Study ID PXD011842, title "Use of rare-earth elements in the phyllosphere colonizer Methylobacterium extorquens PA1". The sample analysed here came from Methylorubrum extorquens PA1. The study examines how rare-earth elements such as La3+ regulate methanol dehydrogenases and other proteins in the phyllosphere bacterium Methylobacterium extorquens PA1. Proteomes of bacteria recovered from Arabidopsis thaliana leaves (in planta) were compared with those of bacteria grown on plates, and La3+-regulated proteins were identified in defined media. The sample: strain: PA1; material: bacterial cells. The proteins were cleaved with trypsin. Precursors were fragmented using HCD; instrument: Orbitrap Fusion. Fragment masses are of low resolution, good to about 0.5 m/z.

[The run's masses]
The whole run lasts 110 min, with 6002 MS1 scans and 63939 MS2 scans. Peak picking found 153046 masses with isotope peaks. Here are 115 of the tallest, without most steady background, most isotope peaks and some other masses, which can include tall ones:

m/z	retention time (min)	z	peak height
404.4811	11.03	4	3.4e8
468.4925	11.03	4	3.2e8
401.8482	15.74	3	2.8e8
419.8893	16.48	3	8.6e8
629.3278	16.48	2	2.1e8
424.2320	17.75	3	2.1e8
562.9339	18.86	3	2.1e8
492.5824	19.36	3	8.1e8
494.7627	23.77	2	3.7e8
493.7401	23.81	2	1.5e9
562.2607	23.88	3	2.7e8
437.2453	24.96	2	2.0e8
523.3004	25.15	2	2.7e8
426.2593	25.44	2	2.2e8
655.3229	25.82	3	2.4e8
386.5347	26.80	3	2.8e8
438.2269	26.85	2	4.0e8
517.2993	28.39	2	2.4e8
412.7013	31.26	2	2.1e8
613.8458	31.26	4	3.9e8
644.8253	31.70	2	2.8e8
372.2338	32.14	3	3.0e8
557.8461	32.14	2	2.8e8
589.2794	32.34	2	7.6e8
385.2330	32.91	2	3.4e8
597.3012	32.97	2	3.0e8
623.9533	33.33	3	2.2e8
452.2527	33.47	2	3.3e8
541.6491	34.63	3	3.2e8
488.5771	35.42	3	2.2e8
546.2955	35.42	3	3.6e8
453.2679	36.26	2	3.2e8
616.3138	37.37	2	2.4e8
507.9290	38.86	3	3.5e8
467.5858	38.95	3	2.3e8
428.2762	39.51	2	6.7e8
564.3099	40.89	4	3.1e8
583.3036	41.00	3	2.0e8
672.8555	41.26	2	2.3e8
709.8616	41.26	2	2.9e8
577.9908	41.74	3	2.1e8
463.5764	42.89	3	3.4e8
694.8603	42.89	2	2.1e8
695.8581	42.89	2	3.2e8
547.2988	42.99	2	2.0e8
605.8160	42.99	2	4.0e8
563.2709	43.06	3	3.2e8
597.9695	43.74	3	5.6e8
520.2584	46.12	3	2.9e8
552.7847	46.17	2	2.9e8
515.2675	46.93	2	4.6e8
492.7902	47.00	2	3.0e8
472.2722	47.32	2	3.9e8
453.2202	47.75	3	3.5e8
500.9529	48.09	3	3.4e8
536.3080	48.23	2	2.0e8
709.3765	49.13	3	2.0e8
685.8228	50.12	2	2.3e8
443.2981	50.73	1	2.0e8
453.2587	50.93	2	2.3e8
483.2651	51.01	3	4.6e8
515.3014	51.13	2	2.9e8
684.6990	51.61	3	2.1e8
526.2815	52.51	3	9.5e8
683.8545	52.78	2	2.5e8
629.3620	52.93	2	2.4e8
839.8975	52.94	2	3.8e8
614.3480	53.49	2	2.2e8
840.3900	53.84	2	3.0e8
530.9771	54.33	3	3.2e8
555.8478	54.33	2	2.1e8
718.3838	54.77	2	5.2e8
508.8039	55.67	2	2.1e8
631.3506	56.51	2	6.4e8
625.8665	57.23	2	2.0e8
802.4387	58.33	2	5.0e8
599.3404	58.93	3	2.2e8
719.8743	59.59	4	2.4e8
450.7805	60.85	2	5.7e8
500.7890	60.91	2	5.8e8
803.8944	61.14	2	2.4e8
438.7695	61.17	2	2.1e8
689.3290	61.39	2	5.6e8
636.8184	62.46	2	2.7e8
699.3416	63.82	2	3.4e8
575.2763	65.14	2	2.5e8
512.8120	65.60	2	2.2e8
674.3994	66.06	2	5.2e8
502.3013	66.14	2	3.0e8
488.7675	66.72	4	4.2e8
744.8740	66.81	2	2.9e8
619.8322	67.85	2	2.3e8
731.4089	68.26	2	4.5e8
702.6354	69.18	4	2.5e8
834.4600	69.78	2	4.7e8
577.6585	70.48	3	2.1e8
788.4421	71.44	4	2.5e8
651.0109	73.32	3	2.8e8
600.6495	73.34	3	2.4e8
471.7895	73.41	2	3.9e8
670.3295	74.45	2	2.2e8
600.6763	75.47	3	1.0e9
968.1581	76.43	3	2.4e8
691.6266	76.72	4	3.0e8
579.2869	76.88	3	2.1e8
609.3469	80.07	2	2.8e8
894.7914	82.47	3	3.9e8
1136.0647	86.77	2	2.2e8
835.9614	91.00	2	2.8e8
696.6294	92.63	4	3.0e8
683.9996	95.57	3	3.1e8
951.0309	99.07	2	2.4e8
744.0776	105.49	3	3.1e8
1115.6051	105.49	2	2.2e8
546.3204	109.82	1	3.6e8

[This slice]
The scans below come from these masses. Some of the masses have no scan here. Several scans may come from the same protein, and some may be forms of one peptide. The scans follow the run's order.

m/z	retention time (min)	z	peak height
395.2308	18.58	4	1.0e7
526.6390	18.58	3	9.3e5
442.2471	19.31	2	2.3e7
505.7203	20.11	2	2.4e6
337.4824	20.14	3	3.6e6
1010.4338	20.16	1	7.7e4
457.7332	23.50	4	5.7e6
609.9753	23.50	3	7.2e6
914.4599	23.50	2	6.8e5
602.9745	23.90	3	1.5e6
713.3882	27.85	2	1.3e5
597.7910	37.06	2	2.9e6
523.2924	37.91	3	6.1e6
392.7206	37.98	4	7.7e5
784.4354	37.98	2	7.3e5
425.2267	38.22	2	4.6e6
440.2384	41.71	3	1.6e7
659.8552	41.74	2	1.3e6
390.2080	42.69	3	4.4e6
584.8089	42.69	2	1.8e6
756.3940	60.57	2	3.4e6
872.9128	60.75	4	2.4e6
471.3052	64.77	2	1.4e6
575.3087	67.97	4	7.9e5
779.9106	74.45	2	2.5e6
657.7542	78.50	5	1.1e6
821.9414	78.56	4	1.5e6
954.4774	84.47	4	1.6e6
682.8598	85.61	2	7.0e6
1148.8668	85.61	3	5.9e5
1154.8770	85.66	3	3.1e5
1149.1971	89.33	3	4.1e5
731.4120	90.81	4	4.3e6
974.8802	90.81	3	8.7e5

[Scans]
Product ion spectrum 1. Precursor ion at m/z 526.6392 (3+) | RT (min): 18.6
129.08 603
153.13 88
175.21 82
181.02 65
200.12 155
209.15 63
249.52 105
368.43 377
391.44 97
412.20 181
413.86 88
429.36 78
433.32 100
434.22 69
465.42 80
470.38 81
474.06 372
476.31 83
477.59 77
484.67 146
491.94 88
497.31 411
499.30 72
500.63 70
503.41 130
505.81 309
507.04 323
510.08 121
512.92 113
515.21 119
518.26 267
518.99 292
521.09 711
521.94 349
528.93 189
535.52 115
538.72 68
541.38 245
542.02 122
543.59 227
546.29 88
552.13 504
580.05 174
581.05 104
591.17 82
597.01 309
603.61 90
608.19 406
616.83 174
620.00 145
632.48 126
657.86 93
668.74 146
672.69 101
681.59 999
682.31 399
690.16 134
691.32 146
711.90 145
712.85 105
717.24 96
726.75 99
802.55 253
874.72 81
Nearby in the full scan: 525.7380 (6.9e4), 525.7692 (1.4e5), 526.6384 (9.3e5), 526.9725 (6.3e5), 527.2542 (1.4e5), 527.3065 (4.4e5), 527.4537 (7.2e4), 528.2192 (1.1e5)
Ions assigned: 175.21 y(1) +R | 497.31 y(5) | 474.06 y(9)²⁺ | 552.13 y(10)²⁺ +R | 368.43 y(10)³⁺ | 690.16 y(12)²⁺ +FE | 200.12 b(2) +AK | 476.31 b(4) +FE | 632.48 b(5) +R | 413.86 b(7)²⁺ +PP | 541.38 b(9)²⁺ +VR
Call: AKFERPPVRPAGPR [0.85]
From: 5-aminolevulinate synthase (hemA, A0A1P8QV92, Methylorubrum extorquens)

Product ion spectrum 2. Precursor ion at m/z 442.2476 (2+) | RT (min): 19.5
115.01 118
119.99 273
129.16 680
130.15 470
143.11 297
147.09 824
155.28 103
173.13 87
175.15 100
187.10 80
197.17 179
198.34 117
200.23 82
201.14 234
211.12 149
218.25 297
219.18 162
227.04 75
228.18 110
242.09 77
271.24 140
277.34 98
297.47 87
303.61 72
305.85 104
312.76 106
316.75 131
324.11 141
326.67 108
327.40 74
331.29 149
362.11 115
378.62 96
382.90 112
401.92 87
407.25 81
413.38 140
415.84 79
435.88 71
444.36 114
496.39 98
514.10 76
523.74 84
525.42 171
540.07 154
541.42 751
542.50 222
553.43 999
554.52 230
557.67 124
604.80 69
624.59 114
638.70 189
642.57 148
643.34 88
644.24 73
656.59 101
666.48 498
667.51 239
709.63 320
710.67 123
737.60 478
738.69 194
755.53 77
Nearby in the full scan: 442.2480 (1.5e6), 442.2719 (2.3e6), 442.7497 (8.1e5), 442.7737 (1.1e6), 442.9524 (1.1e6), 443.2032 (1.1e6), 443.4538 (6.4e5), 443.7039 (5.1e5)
Ions assigned: 147.09 y(1) +K | 218.25 y(2) +A | 444.36 y(4) +PE | 541.42 y(5) +P | 642.57 y(6) +T | 143.11 b(2) +AA | 242.09 b(3) +V | 666.48 b(7) | 737.60 b(8) +A | 129.16 y(1)-H2O | 200.23 y(2)-H2O | 542.50 y(5) 13C | 667.51 b(7) 13C | 738.69 b(8) 13C
Call: AAVTPPEAK [0.99]
From: Hsp20/alpha crystallin family protein (KEC54_19230, A0A1P8QR97, Methylorubrum extorquens)

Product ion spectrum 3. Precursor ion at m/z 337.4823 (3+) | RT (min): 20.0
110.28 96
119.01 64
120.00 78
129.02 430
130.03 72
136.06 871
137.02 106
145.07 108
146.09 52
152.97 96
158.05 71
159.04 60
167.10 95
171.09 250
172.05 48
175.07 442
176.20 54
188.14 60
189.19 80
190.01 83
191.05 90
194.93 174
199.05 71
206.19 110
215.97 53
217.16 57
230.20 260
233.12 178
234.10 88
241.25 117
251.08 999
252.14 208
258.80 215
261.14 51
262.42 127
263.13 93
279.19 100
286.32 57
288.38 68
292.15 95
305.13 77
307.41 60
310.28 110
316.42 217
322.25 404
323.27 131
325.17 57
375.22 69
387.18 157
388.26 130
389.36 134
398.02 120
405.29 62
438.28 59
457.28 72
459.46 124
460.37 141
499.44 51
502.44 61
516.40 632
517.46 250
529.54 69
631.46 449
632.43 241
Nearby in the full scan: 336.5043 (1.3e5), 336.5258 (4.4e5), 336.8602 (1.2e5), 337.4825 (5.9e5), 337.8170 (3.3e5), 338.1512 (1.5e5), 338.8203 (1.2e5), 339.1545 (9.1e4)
Ions assigned: 175.07 y(1) +R | 322.25 y(2) +F | 459.46 y(3) +H | 516.40 y(4) +G | 258.80 y(4)²⁺ | 631.46 y(5) +D | 316.42 y(5)²⁺ | 398.02 y(6)²⁺ +Y | 217.16 b(2) +TD | 189.19 a(2) | 110.28 Imm-H | 136.06 Imm-Y | 517.46 y(4) 13C | 632.43 y(5) 13C
Call: TDYDGHFR [0.99]
From: 5-aminolevulinate synthase (hemA, A0A1P8QV92, Methylorubrum extorquens)

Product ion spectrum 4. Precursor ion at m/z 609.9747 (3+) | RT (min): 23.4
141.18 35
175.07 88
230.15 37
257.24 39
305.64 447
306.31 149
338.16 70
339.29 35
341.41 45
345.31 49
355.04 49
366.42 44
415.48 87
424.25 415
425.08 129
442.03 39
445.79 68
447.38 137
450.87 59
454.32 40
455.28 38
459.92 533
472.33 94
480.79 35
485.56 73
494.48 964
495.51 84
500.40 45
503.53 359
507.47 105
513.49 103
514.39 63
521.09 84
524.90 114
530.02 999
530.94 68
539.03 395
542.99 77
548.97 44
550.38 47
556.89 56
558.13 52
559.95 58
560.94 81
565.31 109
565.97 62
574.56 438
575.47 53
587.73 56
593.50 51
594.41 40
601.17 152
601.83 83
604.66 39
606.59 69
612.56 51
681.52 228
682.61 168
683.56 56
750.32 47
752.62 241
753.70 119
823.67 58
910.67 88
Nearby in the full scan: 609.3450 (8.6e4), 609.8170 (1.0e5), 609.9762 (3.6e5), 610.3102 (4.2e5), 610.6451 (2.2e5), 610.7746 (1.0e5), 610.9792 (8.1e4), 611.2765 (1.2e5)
Ions assigned: 513.49 y(4) | 681.52 y(6) +AP | 341.41 y(6)²⁺ | 752.62 y(7) +A | 823.67 y(8) +A | 910.67 y(9) +S | 548.97 y(11)²⁺ +DA | 447.38 b(4) | 424.25 b(8)²⁺ | 459.92 b(9)²⁺ +A | 503.53 b(10)²⁺ +S | 539.03 b(11)²⁺ +A | 574.56 b(12)²⁺ +A | 593.50 y(5)-NH3 | 494.48 b(10)-H2O²⁺ | 530.02 b(11)-H2O²⁺ | 565.31 b(12)-H2O²⁺ | 601.17 b(13)-H2O²⁺ | 753.70 y(7) 13C
Call: HTHAPSTDASAAAPPLQR [0.99]
From: Hsp20/alpha crystallin family protein (KEC54_19230, A0A1P8QR97, Methylorubrum extorquens)

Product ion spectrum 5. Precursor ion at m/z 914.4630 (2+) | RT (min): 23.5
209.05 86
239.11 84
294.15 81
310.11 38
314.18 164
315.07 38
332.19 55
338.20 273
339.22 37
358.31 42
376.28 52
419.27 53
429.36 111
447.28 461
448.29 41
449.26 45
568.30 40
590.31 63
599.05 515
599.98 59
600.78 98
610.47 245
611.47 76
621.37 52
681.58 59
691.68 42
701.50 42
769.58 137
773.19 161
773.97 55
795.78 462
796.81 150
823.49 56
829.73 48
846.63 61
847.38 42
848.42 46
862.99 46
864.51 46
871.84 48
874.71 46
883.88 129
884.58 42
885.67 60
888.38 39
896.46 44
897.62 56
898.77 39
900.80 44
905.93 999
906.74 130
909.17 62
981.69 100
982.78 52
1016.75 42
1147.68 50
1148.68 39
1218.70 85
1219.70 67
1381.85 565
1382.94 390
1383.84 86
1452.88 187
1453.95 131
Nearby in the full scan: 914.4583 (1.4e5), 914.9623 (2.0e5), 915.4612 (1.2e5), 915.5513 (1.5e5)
Same neutral mass as scan 4, at another charge and at about the same time. The peaks in common include scan 4's b(4), y(6) and y(8).
Ions assigned: 610.47 y(5) | 681.58 y(6) +A | 823.49 y(8) +AA | 981.69 y(10) +AS | 1381.85 y(14) | 691.68 y(14)²⁺ | 1452.88 y(15) +A | 795.78 y(16)²⁺ +H | 239.11 b(2) +HT | 376.28 b(3) +H | 447.28 b(4) +A | 847.38 b(8) | 1147.68 b(12) | 1218.70 b(13) +A | 358.31 b(3)-H2O | 429.36 b(4)-H2O | 419.27 a(4) | 905.93 parent-H2O²⁺ | 448.29 b(4) 13C | 611.47 y(5) 13C | 982.78 y(10) 13C | 1148.68 b(12) 13C | 1219.70 b(13) 13C | 1382.94 y(14) 13C | 1453.95 y(15) 13C
Call: HTHAPSTDASAAAPPLQR [0.90]
From: Hsp20/alpha crystallin family protein (KEC54_19230, A0A1P8QR97, Methylorubrum extorquens)

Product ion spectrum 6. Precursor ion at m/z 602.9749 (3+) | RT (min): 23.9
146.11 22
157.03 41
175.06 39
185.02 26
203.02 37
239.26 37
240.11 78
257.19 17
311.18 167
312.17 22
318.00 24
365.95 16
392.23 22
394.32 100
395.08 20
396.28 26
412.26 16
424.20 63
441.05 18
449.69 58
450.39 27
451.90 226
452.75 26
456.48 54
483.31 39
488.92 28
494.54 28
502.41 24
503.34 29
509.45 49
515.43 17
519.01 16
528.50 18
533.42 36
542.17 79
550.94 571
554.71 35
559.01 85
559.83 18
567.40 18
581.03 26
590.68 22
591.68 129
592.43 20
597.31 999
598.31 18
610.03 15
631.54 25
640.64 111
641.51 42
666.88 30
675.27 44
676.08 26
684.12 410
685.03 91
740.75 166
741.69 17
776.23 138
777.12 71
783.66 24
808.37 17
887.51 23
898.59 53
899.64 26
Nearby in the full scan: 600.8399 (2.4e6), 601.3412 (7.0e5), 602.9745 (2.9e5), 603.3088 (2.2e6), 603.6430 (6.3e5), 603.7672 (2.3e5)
Ions assigned: 175.06 y(1) +R | 503.34 y(5) | 394.32 y(7)²⁺ +RK | 451.90 y(8)²⁺ +D | 509.45 y(9)²⁺ +D | 559.01 y(10)²⁺ +V | 640.64 y(11)²⁺ +Y | 684.12 y(12)²⁺ +S | 740.75 y(13)²⁺ +L | 776.23 y(14)²⁺ +A | 240.11 b(2)-NH3 | 311.18 b(3)-NH3 | 424.20 b(4)-NH3 | 597.31 parent-H2O³⁺
Call: QQALSYVDDRKGEAAR [0.99]
From: Uncharacterized protein (TK0001_4452, A0A1P8QWA0, Methylorubrum extorquens)

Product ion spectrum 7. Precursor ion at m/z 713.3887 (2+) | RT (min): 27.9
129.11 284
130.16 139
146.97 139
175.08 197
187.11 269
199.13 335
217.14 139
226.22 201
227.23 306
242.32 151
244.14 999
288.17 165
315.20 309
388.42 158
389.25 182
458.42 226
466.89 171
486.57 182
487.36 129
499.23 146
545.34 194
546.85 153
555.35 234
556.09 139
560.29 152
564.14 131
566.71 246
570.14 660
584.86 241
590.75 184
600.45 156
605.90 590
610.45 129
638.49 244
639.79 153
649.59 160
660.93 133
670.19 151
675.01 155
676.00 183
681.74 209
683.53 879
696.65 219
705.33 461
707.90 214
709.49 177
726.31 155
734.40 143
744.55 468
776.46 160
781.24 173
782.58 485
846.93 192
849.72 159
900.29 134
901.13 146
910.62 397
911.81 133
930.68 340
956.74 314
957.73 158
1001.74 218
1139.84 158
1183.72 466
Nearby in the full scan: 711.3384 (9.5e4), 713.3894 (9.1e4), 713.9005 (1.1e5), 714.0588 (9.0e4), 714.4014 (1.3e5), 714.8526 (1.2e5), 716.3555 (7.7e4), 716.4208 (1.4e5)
Ions assigned: no assignments
Call: no peptide assigned

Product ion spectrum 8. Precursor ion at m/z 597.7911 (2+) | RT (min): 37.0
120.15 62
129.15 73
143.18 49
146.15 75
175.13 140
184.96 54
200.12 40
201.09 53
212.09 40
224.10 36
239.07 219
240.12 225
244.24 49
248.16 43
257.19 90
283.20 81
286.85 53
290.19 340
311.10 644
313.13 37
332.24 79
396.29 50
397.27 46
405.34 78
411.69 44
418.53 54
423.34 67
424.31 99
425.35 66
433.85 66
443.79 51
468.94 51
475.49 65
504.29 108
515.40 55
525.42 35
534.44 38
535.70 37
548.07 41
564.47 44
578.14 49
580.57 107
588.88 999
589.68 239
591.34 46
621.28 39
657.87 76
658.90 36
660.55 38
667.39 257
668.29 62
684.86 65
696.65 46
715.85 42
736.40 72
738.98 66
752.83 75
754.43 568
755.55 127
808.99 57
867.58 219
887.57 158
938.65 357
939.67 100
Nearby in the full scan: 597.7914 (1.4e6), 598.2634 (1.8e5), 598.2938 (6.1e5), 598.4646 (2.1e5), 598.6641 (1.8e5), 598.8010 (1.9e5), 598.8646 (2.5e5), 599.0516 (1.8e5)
Ions assigned: 175.13 y(1) +R | 290.19 y(2) +D | 405.34 y(3) +D | 504.29 y(4) +V | 667.39 y(5) +Y | 754.43 y(6) +S | 867.58 y(7) +L | 938.65 y(8) +A | 257.19 b(2) +QQ | 736.40 y(6)-H2O | 239.07 b(2)-H2O | 240.12 b(2)-NH3 | 311.10 b(3)-NH3 | 423.34 b(4)-H2O | 424.31 b(4)-NH3 | 887.57 b(8)-H2O | 588.88 parent-H2O²⁺ | 668.29 y(5) 13C | 755.55 y(6) 13C | 939.67 y(8) 13C
Call: QQALSYVDDR [0.99]
From: Uncharacterized protein (TK0001_4452, A0A1P8QWA0, Methylorubrum extorquens)

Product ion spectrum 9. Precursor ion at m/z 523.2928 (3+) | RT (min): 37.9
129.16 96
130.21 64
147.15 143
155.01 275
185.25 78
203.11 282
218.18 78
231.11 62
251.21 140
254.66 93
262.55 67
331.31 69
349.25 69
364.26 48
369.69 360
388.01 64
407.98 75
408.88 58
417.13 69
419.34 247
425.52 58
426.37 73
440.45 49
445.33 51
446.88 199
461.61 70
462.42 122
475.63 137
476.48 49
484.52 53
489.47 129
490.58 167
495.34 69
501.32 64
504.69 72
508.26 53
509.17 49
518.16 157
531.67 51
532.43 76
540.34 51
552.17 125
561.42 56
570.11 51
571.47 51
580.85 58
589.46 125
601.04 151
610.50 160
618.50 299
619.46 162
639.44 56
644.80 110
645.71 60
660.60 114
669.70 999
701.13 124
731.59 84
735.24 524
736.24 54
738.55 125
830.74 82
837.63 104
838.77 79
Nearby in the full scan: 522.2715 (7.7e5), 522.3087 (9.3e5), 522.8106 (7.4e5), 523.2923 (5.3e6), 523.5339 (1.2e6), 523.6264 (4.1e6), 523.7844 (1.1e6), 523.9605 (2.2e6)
Ions assigned: 147.15 y(1) +K | 331.31 y(3) +LA | 489.47 y(5) +GT | 618.50 y(6) +E | 731.59 y(7) +I | 830.74 y(8) +V | 601.04 y(11)²⁺ +RVD | 669.70 y(12)²⁺ +H | 446.88 y(12)³⁺ | 735.24 y(13)²⁺ +M | 490.58 y(13)³⁺ | 738.55 b(6) | 369.69 b(6)²⁺ | 837.63 b(7) +V | 419.34 b(7)²⁺ | 129.16 y(1)-H2O | 660.60 y(12)-H2O²⁺ | 610.50 b(11)-H2O²⁺
Call: VMHRVDVIEGTLAK [0.99]
From: 5-aminolevulinate synthase (hemA, A0A1P8QV92, Methylorubrum extorquens)

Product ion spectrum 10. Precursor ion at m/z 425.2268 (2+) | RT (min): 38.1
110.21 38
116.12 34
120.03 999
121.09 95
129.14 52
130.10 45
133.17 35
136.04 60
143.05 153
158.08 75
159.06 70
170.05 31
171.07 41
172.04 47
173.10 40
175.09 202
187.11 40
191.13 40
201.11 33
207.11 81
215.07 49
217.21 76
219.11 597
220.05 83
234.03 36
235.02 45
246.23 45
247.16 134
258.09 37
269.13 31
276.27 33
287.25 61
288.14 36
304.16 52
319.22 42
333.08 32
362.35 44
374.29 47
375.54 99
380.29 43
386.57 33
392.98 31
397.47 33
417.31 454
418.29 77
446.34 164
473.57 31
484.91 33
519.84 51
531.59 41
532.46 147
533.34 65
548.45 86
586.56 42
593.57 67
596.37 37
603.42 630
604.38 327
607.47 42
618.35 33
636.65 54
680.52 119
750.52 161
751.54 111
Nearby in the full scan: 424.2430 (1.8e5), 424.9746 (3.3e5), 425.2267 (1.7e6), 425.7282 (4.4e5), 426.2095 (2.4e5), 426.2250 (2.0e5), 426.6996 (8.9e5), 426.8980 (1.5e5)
Ions assigned: 175.09 y(1) +R | 304.16 y(2) +E | 417.31 y(3) +I | 532.46 y(4) +D | 603.42 y(5) +A | 750.52 y(6) +F | 247.16 b(2) +VF | 287.25 y(2)-NH3 | 219.11 a(2) | 120.03 Imm-F | 418.29 y(3) 13C | 533.34 y(4) 13C | 604.38 y(5) 13C
Call: VFADIER [0.95]
From: 5-aminolevulinate synthase (hemA, A0A1P8QV92, Methylorubrum extorquens)

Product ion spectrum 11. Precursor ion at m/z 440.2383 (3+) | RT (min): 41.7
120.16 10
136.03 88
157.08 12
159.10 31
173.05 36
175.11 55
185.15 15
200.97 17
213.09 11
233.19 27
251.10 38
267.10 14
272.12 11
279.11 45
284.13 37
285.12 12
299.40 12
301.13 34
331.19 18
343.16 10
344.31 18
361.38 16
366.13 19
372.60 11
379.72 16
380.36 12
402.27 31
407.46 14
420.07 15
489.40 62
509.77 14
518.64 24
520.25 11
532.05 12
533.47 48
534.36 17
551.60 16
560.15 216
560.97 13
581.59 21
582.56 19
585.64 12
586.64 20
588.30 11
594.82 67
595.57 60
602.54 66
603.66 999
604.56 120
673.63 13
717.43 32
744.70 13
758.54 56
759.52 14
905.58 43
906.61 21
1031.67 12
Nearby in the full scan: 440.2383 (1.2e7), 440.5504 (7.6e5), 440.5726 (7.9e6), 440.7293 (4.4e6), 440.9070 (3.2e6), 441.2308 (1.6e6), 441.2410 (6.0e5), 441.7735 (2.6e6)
Ions assigned: 175.11 y(1) +R | 533.47 y(4) +ATW | 758.54 y(6) +PQ | 905.58 y(7) +F | 560.15 y(9)²⁺ +GR | 603.66 y(10)²⁺ +S | 159.10 Imm-W | 534.36 y(4) 13C | 759.52 y(6) 13C | 906.61 y(7) 13C
Call: ISGRFPQATWR [0.99]
From: 5-aminolevulinate synthase (hemA, A0A1P8QV92, Methylorubrum extorquens)

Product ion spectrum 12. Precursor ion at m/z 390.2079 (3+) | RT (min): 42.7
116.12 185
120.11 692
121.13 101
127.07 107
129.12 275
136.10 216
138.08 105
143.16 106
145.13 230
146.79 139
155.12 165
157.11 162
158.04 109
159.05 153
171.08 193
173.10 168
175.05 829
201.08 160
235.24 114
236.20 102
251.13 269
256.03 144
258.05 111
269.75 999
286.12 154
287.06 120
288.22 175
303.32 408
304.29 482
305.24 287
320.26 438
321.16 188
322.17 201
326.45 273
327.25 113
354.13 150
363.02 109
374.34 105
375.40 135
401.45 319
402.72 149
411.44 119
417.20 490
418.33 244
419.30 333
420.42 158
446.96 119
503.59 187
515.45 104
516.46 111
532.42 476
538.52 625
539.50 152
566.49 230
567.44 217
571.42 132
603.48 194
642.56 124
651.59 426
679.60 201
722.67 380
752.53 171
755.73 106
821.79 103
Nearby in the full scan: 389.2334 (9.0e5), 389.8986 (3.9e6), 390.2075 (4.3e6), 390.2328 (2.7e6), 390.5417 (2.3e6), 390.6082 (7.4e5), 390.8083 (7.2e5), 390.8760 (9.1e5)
Compared with scan 10, the neutral mass is about 319.16 Da heavier. Shared peaks include scan 10's y(1), y(2), y(3), y(4) and y(5). Moved by the same mass: scan 10's b(2) to 566.49 (b(4) here).
Ions assigned: 175.05 y(1) +R | 304.29 y(2) +E | 417.20 y(3) +I | 532.42 y(4) +D | 603.48 y(5) +A | 503.59 y(8)²⁺ +RVF | 320.26 b(2) +YR | 419.30 b(3) +V | 566.49 b(4) +F | 752.53 b(6) +AD | 120.11 Imm-F | 136.10 Imm-Y
Call: YRVFADIER [0.99]
From: 5-aminolevulinate synthase (hemA, A0A1P8QV92, Methylorubrum extorquens)

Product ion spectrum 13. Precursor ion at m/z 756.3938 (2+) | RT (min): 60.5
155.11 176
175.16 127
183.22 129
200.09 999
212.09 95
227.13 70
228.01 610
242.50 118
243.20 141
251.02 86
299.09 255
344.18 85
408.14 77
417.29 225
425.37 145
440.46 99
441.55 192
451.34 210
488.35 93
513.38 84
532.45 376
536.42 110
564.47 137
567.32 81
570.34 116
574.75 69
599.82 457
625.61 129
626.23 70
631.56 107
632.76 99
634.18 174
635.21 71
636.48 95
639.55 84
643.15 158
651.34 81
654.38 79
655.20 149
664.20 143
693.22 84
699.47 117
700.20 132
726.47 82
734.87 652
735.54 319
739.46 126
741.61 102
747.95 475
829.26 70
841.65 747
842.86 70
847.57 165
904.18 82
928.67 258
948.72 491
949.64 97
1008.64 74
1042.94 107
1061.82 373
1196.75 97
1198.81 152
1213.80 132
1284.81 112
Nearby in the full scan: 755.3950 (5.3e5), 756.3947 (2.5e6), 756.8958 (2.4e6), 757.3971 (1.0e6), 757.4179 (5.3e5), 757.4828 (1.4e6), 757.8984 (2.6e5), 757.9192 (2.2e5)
Ions assigned: 175.16 y(1) +R | 417.29 y(3) +LE | 532.45 y(4) +D | 631.56 y(5) +V | 841.65 y(7) +PL | 928.67 y(8) +S | 1213.80 y(11) +GNN | 1284.81 y(12) +A | 643.15 y(12)²⁺ | 699.47 y(13)²⁺ +I | 228.01 b(2) +NI | 299.09 b(3) +A | 726.47 y(6)-H2O | 1196.75 y(11)-NH3 | 567.32 b(6)-NH3 | 654.38 b(7)-NH3 | 200.09 a(2)
Call: NIAGNNSPLVDLER [0.99]
From: 5-aminolevulinate synthase (hemA, A0A1P8QV92, Methylorubrum extorquens)

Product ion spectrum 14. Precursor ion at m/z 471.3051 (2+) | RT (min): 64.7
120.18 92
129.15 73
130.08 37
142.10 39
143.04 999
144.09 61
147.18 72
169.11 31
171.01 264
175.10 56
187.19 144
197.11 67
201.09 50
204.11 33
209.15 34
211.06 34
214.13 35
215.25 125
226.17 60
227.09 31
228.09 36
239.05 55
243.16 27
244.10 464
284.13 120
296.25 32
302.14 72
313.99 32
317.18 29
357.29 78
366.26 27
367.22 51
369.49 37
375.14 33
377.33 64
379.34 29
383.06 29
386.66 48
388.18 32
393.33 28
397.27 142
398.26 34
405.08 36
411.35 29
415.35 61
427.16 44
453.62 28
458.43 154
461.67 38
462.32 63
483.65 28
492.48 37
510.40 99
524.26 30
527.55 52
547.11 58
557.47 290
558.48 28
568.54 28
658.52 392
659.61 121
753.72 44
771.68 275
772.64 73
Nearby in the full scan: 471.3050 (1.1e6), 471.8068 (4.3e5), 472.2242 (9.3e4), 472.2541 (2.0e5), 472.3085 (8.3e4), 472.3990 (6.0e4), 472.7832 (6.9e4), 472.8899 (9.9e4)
Ions assigned: 147.18 y(1) +K | 244.10 y(2) +P | 458.43 y(4) +TL | 557.47 y(5) +V | 658.52 y(6) +T | 771.68 y(7) +L | 171.01 b(2) +GI | 284.13 b(3) +L | 129.15 y(1)-H2O | 367.22 b(4)-H2O | 143.04 a(2) | 558.48 y(5) 13C | 659.61 y(6) 13C | 772.64 y(7) 13C
Call: GILTVTLPK [0.99]
From: Hsp20/alpha crystallin family protein (KEC54_19230, A0A1P8QR97, Methylorubrum extorquens)

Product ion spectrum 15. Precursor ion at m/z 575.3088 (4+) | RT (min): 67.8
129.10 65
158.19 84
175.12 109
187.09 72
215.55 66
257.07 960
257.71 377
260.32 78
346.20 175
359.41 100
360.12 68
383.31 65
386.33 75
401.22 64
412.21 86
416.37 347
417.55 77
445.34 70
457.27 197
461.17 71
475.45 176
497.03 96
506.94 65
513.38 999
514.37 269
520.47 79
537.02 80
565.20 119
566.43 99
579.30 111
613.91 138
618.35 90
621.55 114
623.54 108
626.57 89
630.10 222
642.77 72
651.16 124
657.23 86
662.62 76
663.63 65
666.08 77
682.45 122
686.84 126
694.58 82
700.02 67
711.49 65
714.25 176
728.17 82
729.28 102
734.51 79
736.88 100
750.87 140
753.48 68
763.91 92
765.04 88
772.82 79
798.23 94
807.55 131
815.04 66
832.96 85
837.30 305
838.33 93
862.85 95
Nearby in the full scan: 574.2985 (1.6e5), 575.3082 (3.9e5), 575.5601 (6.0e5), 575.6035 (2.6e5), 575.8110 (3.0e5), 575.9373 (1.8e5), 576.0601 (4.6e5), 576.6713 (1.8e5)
Ions assigned: 175.12 y(1) +R | 359.41 y(3) +LA | 416.37 y(4) +G | 513.38 y(5) +P | 257.07 y(5)²⁺ | 626.57 y(6) +L | 346.20 b(3) +MDV | 445.34 b(4) +V | 565.20 b(10)²⁺ | 630.10 b(11)²⁺ +E | 686.84 b(12)²⁺ +I | 736.88 b(13)²⁺ +T | 837.30 b(15)²⁺ +AE | 158.19 y(1)-NH3 | 728.17 b(13)-H2O²⁺ | 417.55 y(4) 13C | 514.37 y(5) 13C
Call: MDVVEKDGRVEITAELPGLAR [0.99]
From: Hsp20/alpha crystallin family protein (KEC54_19230, A0A1P8QR97, Methylorubrum extorquens)

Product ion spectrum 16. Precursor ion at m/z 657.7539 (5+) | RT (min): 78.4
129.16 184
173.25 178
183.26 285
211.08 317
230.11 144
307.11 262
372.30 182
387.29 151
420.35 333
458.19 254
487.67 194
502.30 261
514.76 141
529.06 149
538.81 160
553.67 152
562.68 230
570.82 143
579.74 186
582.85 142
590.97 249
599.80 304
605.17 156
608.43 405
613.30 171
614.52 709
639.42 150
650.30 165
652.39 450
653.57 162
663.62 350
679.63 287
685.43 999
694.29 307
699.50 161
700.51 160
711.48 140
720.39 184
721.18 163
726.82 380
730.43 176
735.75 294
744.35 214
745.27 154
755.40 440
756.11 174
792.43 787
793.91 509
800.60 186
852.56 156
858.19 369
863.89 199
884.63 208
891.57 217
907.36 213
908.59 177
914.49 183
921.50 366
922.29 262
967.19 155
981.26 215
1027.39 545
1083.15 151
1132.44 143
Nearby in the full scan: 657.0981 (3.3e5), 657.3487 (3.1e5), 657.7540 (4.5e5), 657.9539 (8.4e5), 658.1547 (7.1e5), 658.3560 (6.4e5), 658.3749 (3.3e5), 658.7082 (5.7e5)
Ions assigned: 307.11 y(2) +C(cam)K | 420.35 y(3) +L | 792.43 y(7) | 891.57 y(8) +V | 230.11 b(2) +TK | 372.30 b(4) +AA | 614.52 b(6) +LE | 685.43 b(7) +A | 852.56 b(17)²⁺ | 921.50 b(18)²⁺ +H | 652.39 b(19)³⁺ +I | 1027.39 b(20)²⁺ +V | 1132.44 b(22)²⁺ +PL | 755.40 b(22)³⁺ | 129.16 y(1)-H2O
Call: TKAALEAAGLPVLHTETHIVPLMVGDAELC(cam)K [0.99]
From: 5-aminolevulinate synthase (hemA, A0A1P8QV92, Methylorubrum extorquens)

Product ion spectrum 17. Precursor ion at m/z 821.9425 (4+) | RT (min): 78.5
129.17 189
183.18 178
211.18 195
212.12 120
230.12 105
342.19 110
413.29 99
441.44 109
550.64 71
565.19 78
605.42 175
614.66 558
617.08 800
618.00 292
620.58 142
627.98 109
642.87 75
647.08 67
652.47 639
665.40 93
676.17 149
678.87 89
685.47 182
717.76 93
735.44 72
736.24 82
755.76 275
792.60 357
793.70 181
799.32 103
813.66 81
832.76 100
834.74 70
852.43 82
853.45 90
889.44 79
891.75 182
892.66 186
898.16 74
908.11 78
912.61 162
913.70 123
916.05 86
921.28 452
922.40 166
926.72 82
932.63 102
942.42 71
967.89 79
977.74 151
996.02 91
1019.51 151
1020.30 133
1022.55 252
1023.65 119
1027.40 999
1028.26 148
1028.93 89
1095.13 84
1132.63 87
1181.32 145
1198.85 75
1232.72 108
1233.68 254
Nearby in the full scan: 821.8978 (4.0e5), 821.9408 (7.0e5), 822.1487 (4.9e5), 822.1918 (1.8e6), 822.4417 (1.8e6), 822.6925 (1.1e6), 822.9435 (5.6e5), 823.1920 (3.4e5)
The same neutral mass as scan 16, at another charge and at about the same time. Shared peaks include that scan's b(18)²⁺, b(19)³⁺, b(20)²⁺, b(22)²⁺, y(7) and y(8).
Ions assigned: 620.58 y(5) | 735.44 y(6) +D | 792.60 y(7) +G | 891.75 y(8) +V | 1022.55 y(9) +M | 1232.72 y(11) +PL | 617.08 y(11)²⁺ | 996.02 y(28)³⁺ | 813.66 b(9) | 926.72 b(10) +L | 921.28 b(18)²⁺ | 977.74 b(19)²⁺ +I | 652.47 b(19)³⁺ | 1027.40 b(20)²⁺ +V | 1132.63 b(22)²⁺ +PL | 889.44 b(26)³⁺ | 614.66 b(6) or b(18)³⁺ | 685.47 b(7) or b(20)³⁺ | 793.70 y(7) 13C
Call: TKAALEAAGLPVLHTETHIVPLMVGDAELC(cam)K [0.99]
From: 5-aminolevulinate synthase (hemA, A0A1P8QV92, Methylorubrum extorquens)

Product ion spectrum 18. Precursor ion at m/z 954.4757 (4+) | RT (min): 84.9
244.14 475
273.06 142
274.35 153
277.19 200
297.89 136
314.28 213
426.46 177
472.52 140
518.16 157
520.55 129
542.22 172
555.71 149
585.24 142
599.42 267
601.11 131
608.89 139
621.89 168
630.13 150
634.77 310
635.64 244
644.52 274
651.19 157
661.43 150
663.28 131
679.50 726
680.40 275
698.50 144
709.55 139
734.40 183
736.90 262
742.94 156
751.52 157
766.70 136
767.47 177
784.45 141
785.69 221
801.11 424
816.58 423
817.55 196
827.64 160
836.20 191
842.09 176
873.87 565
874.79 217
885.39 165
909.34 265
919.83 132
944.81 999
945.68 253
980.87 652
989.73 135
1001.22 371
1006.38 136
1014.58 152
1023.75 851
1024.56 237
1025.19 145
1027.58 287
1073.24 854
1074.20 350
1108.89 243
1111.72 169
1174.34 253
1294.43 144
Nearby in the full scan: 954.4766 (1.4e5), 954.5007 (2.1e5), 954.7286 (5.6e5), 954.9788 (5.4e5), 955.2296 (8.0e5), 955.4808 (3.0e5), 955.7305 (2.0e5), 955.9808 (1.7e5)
Ions assigned: no assignments
Call: unassigned

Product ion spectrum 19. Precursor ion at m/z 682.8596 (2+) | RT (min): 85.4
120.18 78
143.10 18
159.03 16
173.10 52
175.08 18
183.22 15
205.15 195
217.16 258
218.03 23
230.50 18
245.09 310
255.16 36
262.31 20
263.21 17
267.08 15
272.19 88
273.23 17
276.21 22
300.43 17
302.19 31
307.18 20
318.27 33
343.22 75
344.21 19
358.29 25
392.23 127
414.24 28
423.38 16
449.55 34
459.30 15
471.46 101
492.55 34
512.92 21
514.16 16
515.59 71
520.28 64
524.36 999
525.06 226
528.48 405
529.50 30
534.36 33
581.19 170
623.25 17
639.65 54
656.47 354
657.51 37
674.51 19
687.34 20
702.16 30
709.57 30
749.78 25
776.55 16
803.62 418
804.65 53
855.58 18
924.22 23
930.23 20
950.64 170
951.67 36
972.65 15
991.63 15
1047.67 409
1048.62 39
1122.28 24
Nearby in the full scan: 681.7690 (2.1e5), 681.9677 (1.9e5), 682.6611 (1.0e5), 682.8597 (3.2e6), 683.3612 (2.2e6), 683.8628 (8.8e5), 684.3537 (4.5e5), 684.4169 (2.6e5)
Ions assigned: 272.19 y(2) +PR | 343.22 y(3) +A | 414.24 y(4) +A | 471.46 y(5) +G | 528.48 y(6) +G | 656.47 y(7) +Q | 803.62 y(8) +F | 950.64 y(9) +F | 1047.67 y(10) +P | 524.36 y(10)²⁺ | 581.19 y(11)²⁺ +L | 205.15 b(2) +FG | 318.27 b(3) +L | 709.57 b(6) +PFF | 255.16 y(2)-NH3 | 534.36 a(5) | 529.50 y(6) 13C | 657.51 y(7) 13C | 804.65 y(8) 13C | 1048.62 y(10) 13C
Call: FGLPFFQGGAAPR [0.99]
From: Hsp20/alpha crystallin family protein (KEC54_19230, A0A1P8QR97, Methylorubrum extorquens)

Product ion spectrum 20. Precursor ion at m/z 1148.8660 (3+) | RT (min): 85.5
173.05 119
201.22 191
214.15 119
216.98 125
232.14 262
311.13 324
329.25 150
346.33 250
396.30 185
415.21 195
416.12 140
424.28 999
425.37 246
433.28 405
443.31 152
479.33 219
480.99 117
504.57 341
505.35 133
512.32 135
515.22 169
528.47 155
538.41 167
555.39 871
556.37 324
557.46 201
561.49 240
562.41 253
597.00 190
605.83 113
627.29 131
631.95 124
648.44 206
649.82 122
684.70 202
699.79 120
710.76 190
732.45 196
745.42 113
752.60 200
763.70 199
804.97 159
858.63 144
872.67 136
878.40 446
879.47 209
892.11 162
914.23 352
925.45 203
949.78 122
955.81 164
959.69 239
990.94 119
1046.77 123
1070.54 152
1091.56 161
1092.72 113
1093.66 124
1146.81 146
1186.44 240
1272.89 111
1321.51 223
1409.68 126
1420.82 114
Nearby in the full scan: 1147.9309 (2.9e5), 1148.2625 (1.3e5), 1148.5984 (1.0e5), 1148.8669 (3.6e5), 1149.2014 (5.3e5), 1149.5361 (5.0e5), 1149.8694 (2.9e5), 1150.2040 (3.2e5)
Ions assigned: 232.14 y(2) +GR | 346.33 y(3) +N | 433.28 y(4) +S | 561.49 y(6) +GA | 648.44 y(7) +S | 878.40 y(9) +DD | 1091.56 y(12) +GGV | 311.13 b(3) +PVN | 424.28 b(4) +L | 555.39 b(5) +M | 214.15 y(2)-H2O | 329.25 y(3)-NH3 | 415.21 y(4)-H2O | 745.42 y(8)-H2O | 538.41 b(5)-NH3 | 396.30 a(4) | 504.57 y(5) or b(10)²⁺ | 425.37 b(4) 13C | 556.37 b(5) 13C | 879.47 y(9) 13C | 1092.72 y(12) 13C
Call: PVNLMPVNAADSASLTDESIVGGDGGVDDSGASNGR [0.90]
From: 5-aminolevulinate synthase (hemA, A0A1P8QV92, Methylorubrum extorquens)

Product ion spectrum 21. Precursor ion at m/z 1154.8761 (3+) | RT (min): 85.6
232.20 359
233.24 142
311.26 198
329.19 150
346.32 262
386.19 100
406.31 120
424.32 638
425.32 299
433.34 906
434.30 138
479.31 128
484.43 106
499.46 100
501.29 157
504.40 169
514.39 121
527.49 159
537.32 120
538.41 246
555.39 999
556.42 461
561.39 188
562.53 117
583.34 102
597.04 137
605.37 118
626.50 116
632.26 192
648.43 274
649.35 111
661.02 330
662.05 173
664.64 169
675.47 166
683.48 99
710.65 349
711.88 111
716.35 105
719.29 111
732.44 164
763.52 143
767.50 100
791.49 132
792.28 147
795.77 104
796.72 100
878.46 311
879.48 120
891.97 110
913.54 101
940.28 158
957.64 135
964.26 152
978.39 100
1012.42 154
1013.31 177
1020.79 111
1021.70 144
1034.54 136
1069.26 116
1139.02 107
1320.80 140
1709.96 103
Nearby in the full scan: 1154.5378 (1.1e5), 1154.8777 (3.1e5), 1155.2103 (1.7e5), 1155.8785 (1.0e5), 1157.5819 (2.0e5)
Ions assigned: 232.20 y(2) +GR | 346.32 y(3) +N | 433.34 y(4) +S | 504.40 y(5) +A | 561.39 y(6) +G | 648.43 y(7) +S | 763.52 y(8) +D | 878.46 y(9) +D | 1034.54 y(11) +GV | 661.02 y(15)²⁺ | 710.65 y(16)²⁺ +V | 311.26 b(3) +PVN | 424.32 b(4) +L | 555.39 b(5) +M | 767.50 b(7) +P(ox)V | 1021.70 b(20)²⁺ | 406.31 b(4)-H2O | 538.41 b(5)-NH3 | 537.32 b(5)-H2O or y(12)-H2O²⁺ | 434.30 y(4) 13C | 556.42 b(5) 13C | 649.35 y(7) 13C | 879.48 y(9) 13C
Call: PVNLMP(ox)VNAADSASLTDESIVGGDGGVDDSGASNGR picked at isotope +2 [0.45] / PVNLM(ox)PVNAADSASLTDESIVGGDGGVDDSGASNGR picked at isotope +2 [0.40]
From: 5-aminolevulinate synthase (hemA, A0A1P8QV92, Methylorubrum extorquens)

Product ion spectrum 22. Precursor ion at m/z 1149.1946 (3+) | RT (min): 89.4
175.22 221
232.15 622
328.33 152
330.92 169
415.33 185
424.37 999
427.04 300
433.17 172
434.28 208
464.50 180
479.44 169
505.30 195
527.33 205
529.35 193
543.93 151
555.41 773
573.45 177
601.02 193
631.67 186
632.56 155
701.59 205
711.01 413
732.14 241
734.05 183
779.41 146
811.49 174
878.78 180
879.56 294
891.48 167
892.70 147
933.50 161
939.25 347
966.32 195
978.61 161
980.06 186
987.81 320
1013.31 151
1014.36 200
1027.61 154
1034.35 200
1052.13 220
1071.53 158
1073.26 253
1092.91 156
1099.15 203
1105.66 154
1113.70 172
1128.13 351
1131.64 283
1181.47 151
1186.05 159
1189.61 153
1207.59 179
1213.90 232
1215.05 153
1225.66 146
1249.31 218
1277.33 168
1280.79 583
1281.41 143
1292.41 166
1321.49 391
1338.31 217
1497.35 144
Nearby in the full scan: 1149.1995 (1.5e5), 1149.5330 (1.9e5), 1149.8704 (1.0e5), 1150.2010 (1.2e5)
Compared with scan 20, the neutral mass is about 0.99 Da heavier. Shared peaks include that scan's b(4), b(5) and y(2).
Ions assigned: 175.22 y(1) +R | 232.15 y(2) +G | 434.28 y(4) +SN(deam) | 505.30 y(5) +A | 879.56 y(9) | 978.61 y(10) +V | 1207.59 y(13) +DGG | 1321.49 y(15) +GG | 711.01 y(16)²⁺ +V | 424.37 b(4) | 555.41 b(5) +M | 1280.79 b(13) | 1189.61 y(13)-H2O | 1105.66 b(11)-NH3 | 1225.66 b(26)-H2O²⁺
Call: PVNLMPVNAADSASLTDESIVGGDGGVDDSGASN(deam)GR [0.90]
From: 5-aminolevulinate synthase (hemA, A0A1P8QV92, Methylorubrum extorquens)

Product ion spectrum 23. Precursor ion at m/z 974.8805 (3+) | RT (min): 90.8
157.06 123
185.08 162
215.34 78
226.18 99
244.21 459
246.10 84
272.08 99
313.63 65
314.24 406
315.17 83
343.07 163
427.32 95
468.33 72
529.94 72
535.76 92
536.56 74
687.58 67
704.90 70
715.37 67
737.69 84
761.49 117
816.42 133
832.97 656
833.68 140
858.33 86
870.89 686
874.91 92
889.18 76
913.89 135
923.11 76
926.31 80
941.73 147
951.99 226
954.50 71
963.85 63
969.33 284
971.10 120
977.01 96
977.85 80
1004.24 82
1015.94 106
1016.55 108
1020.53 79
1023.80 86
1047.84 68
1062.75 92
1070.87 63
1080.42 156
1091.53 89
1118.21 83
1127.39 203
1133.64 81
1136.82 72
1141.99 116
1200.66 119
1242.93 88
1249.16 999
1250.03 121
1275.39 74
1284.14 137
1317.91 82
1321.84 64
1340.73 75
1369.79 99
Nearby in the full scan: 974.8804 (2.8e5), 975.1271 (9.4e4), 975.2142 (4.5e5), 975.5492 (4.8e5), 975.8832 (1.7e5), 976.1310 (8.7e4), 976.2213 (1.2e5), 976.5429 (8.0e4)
Ions assigned: 244.21 y(2) +PK | 941.73 y(9) | 737.69 y(14)²⁺ | 858.33 y(16)²⁺ +IQ | 1015.94 y(19)²⁺ +AED | 1200.66 y(23)²⁺ | 1249.16 y(24)²⁺ +P | 832.97 y(24)³⁺ | 870.89 y(25)³⁺ +L | 1369.79 y(26)²⁺ +E | 913.89 y(26)³⁺ | 185.08 b(2) +AL | 314.24 b(3) +E | 427.32 b(4) +L | 1321.84 b(13) | 1284.14 b(25)²⁺ | 1340.73 b(26)²⁺ +L | 926.31 b(27)³⁺ +P | 226.18 y(2)-H2O | 971.10 y(18)-H2O²⁺ | 1070.87 y(20)-H2O²⁺ | 1127.39 y(21)-H2O²⁺ | 157.06 a(2)
Call: ALELPAGIKAEDIQASMDKGILTVTLPK [0.90]
From: Hsp20/alpha crystallin family protein (KEC54_19230, A0A1P8QR97, Methylorubrum extorquens)

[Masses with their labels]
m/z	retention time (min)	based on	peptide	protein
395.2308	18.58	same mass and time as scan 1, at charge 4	AKFERPPVRPAGPR	hemA
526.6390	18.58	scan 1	AKFERPPVRPAGPR	hemA
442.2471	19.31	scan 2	AAVTPPEAK	Hsp20/alpha crystallin family protein (A0A1P8QR97)
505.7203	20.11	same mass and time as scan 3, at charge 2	TDYDGHFR	hemA
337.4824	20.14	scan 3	TDYDGHFR	hemA
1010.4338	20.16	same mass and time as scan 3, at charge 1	TDYDGHFR	hemA
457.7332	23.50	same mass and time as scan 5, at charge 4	HTHAPSTDASAAAPPLQR	Hsp20/alpha crystallin family protein (A0A1P8QR97)
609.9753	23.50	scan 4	HTHAPSTDASAAAPPLQR	Hsp20/alpha crystallin family protein (A0A1P8QR97)
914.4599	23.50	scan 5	HTHAPSTDASAAAPPLQR	Hsp20/alpha crystallin family protein (A0A1P8QR97)
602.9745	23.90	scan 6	QQALSYVDDRKGEAAR	Uncharacterized protein (A0A1P8QWA0)
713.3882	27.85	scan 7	not assigned	-
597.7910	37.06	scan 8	QQALSYVDDR	Uncharacterized protein (A0A1P8QWA0)
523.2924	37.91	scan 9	VMHRVDVIEGTLAK	hemA
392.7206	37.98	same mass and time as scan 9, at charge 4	VMHRVDVIEGTLAK	hemA
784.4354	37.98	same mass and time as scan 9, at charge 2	VMHRVDVIEGTLAK	hemA
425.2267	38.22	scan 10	VFADIER	hemA
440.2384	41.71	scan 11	ISGRFPQATWR	hemA
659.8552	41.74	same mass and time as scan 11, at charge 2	ISGRFPQATWR	hemA
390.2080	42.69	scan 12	YRVFADIER	hemA
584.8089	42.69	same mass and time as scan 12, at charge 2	YRVFADIER	hemA
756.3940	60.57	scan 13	NIAGNNSPLVDLER	hemA
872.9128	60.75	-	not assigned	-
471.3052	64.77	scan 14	GILTVTLPK	Hsp20/alpha crystallin family protein (A0A1P8QR97)
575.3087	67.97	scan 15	MDVVEKDGRVEITAELPGLAR	Hsp20/alpha crystallin family protein (A0A1P8QR97)
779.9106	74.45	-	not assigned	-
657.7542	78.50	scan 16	TKAALEAAGLPVLHTETHIVPLMVGDAELC(cam)K	hemA
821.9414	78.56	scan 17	TKAALEAAGLPVLHTETHIVPLMVGDAELC(cam)K	hemA
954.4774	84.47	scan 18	not assigned	-
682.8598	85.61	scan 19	FGLPFFQGGAAPR	Hsp20/alpha crystallin family protein (A0A1P8QR97)
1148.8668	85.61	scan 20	PVNLMPVNAADSASLTDESIVGGDGGVDDSGASNGR	hemA
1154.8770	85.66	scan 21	PVNLMP(ox)VNAADSASLTDESIVGGDGGVDDSGASNGR picked at isotope +2 (site uncertain)	hemA
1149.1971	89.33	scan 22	PVNLMPVNAADSASLTDESIVGGDGGVDDSGASN(deam)GR	hemA
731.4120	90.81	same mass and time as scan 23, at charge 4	ALELPAGIKAEDIQASMDKGILTVTLPK	Hsp20/alpha crystallin family protein (A0A1P8QR97)
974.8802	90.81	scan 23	ALELPAGIKAEDIQASMDKGILTVTLPK	Hsp20/alpha crystallin family protein (A0A1P8QR97)

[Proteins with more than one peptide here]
- Scans 1, 3, 9, 10, 11, 12, 13, 16, 17, 20, 21 and 22: 9 peptides of 5-aminolevulinate synthase (hemA, A0A1P8QV92, Methylorubrum extorquens). These scans cover residues 2-59, 71-90, 136-149, 285-298 and 362-392 of its 462 residues.
- Scans 2, 4, 5, 14, 15, 19 and 23: 6 peptides of Hsp20/alpha crystallin family protein (KEC54_19230, A0A1P8QR97, Methylorubrum extorquens). These scans cover residues 12-29, 40-73 and 115-151 of its 158 residues.
- Scans 6 and 8: 2 peptides of Uncharacterized protein (TK0001_4452, A0A1P8QWA0, Methylorubrum extorquens). These scans cover residues 49-64 of its 159 residues.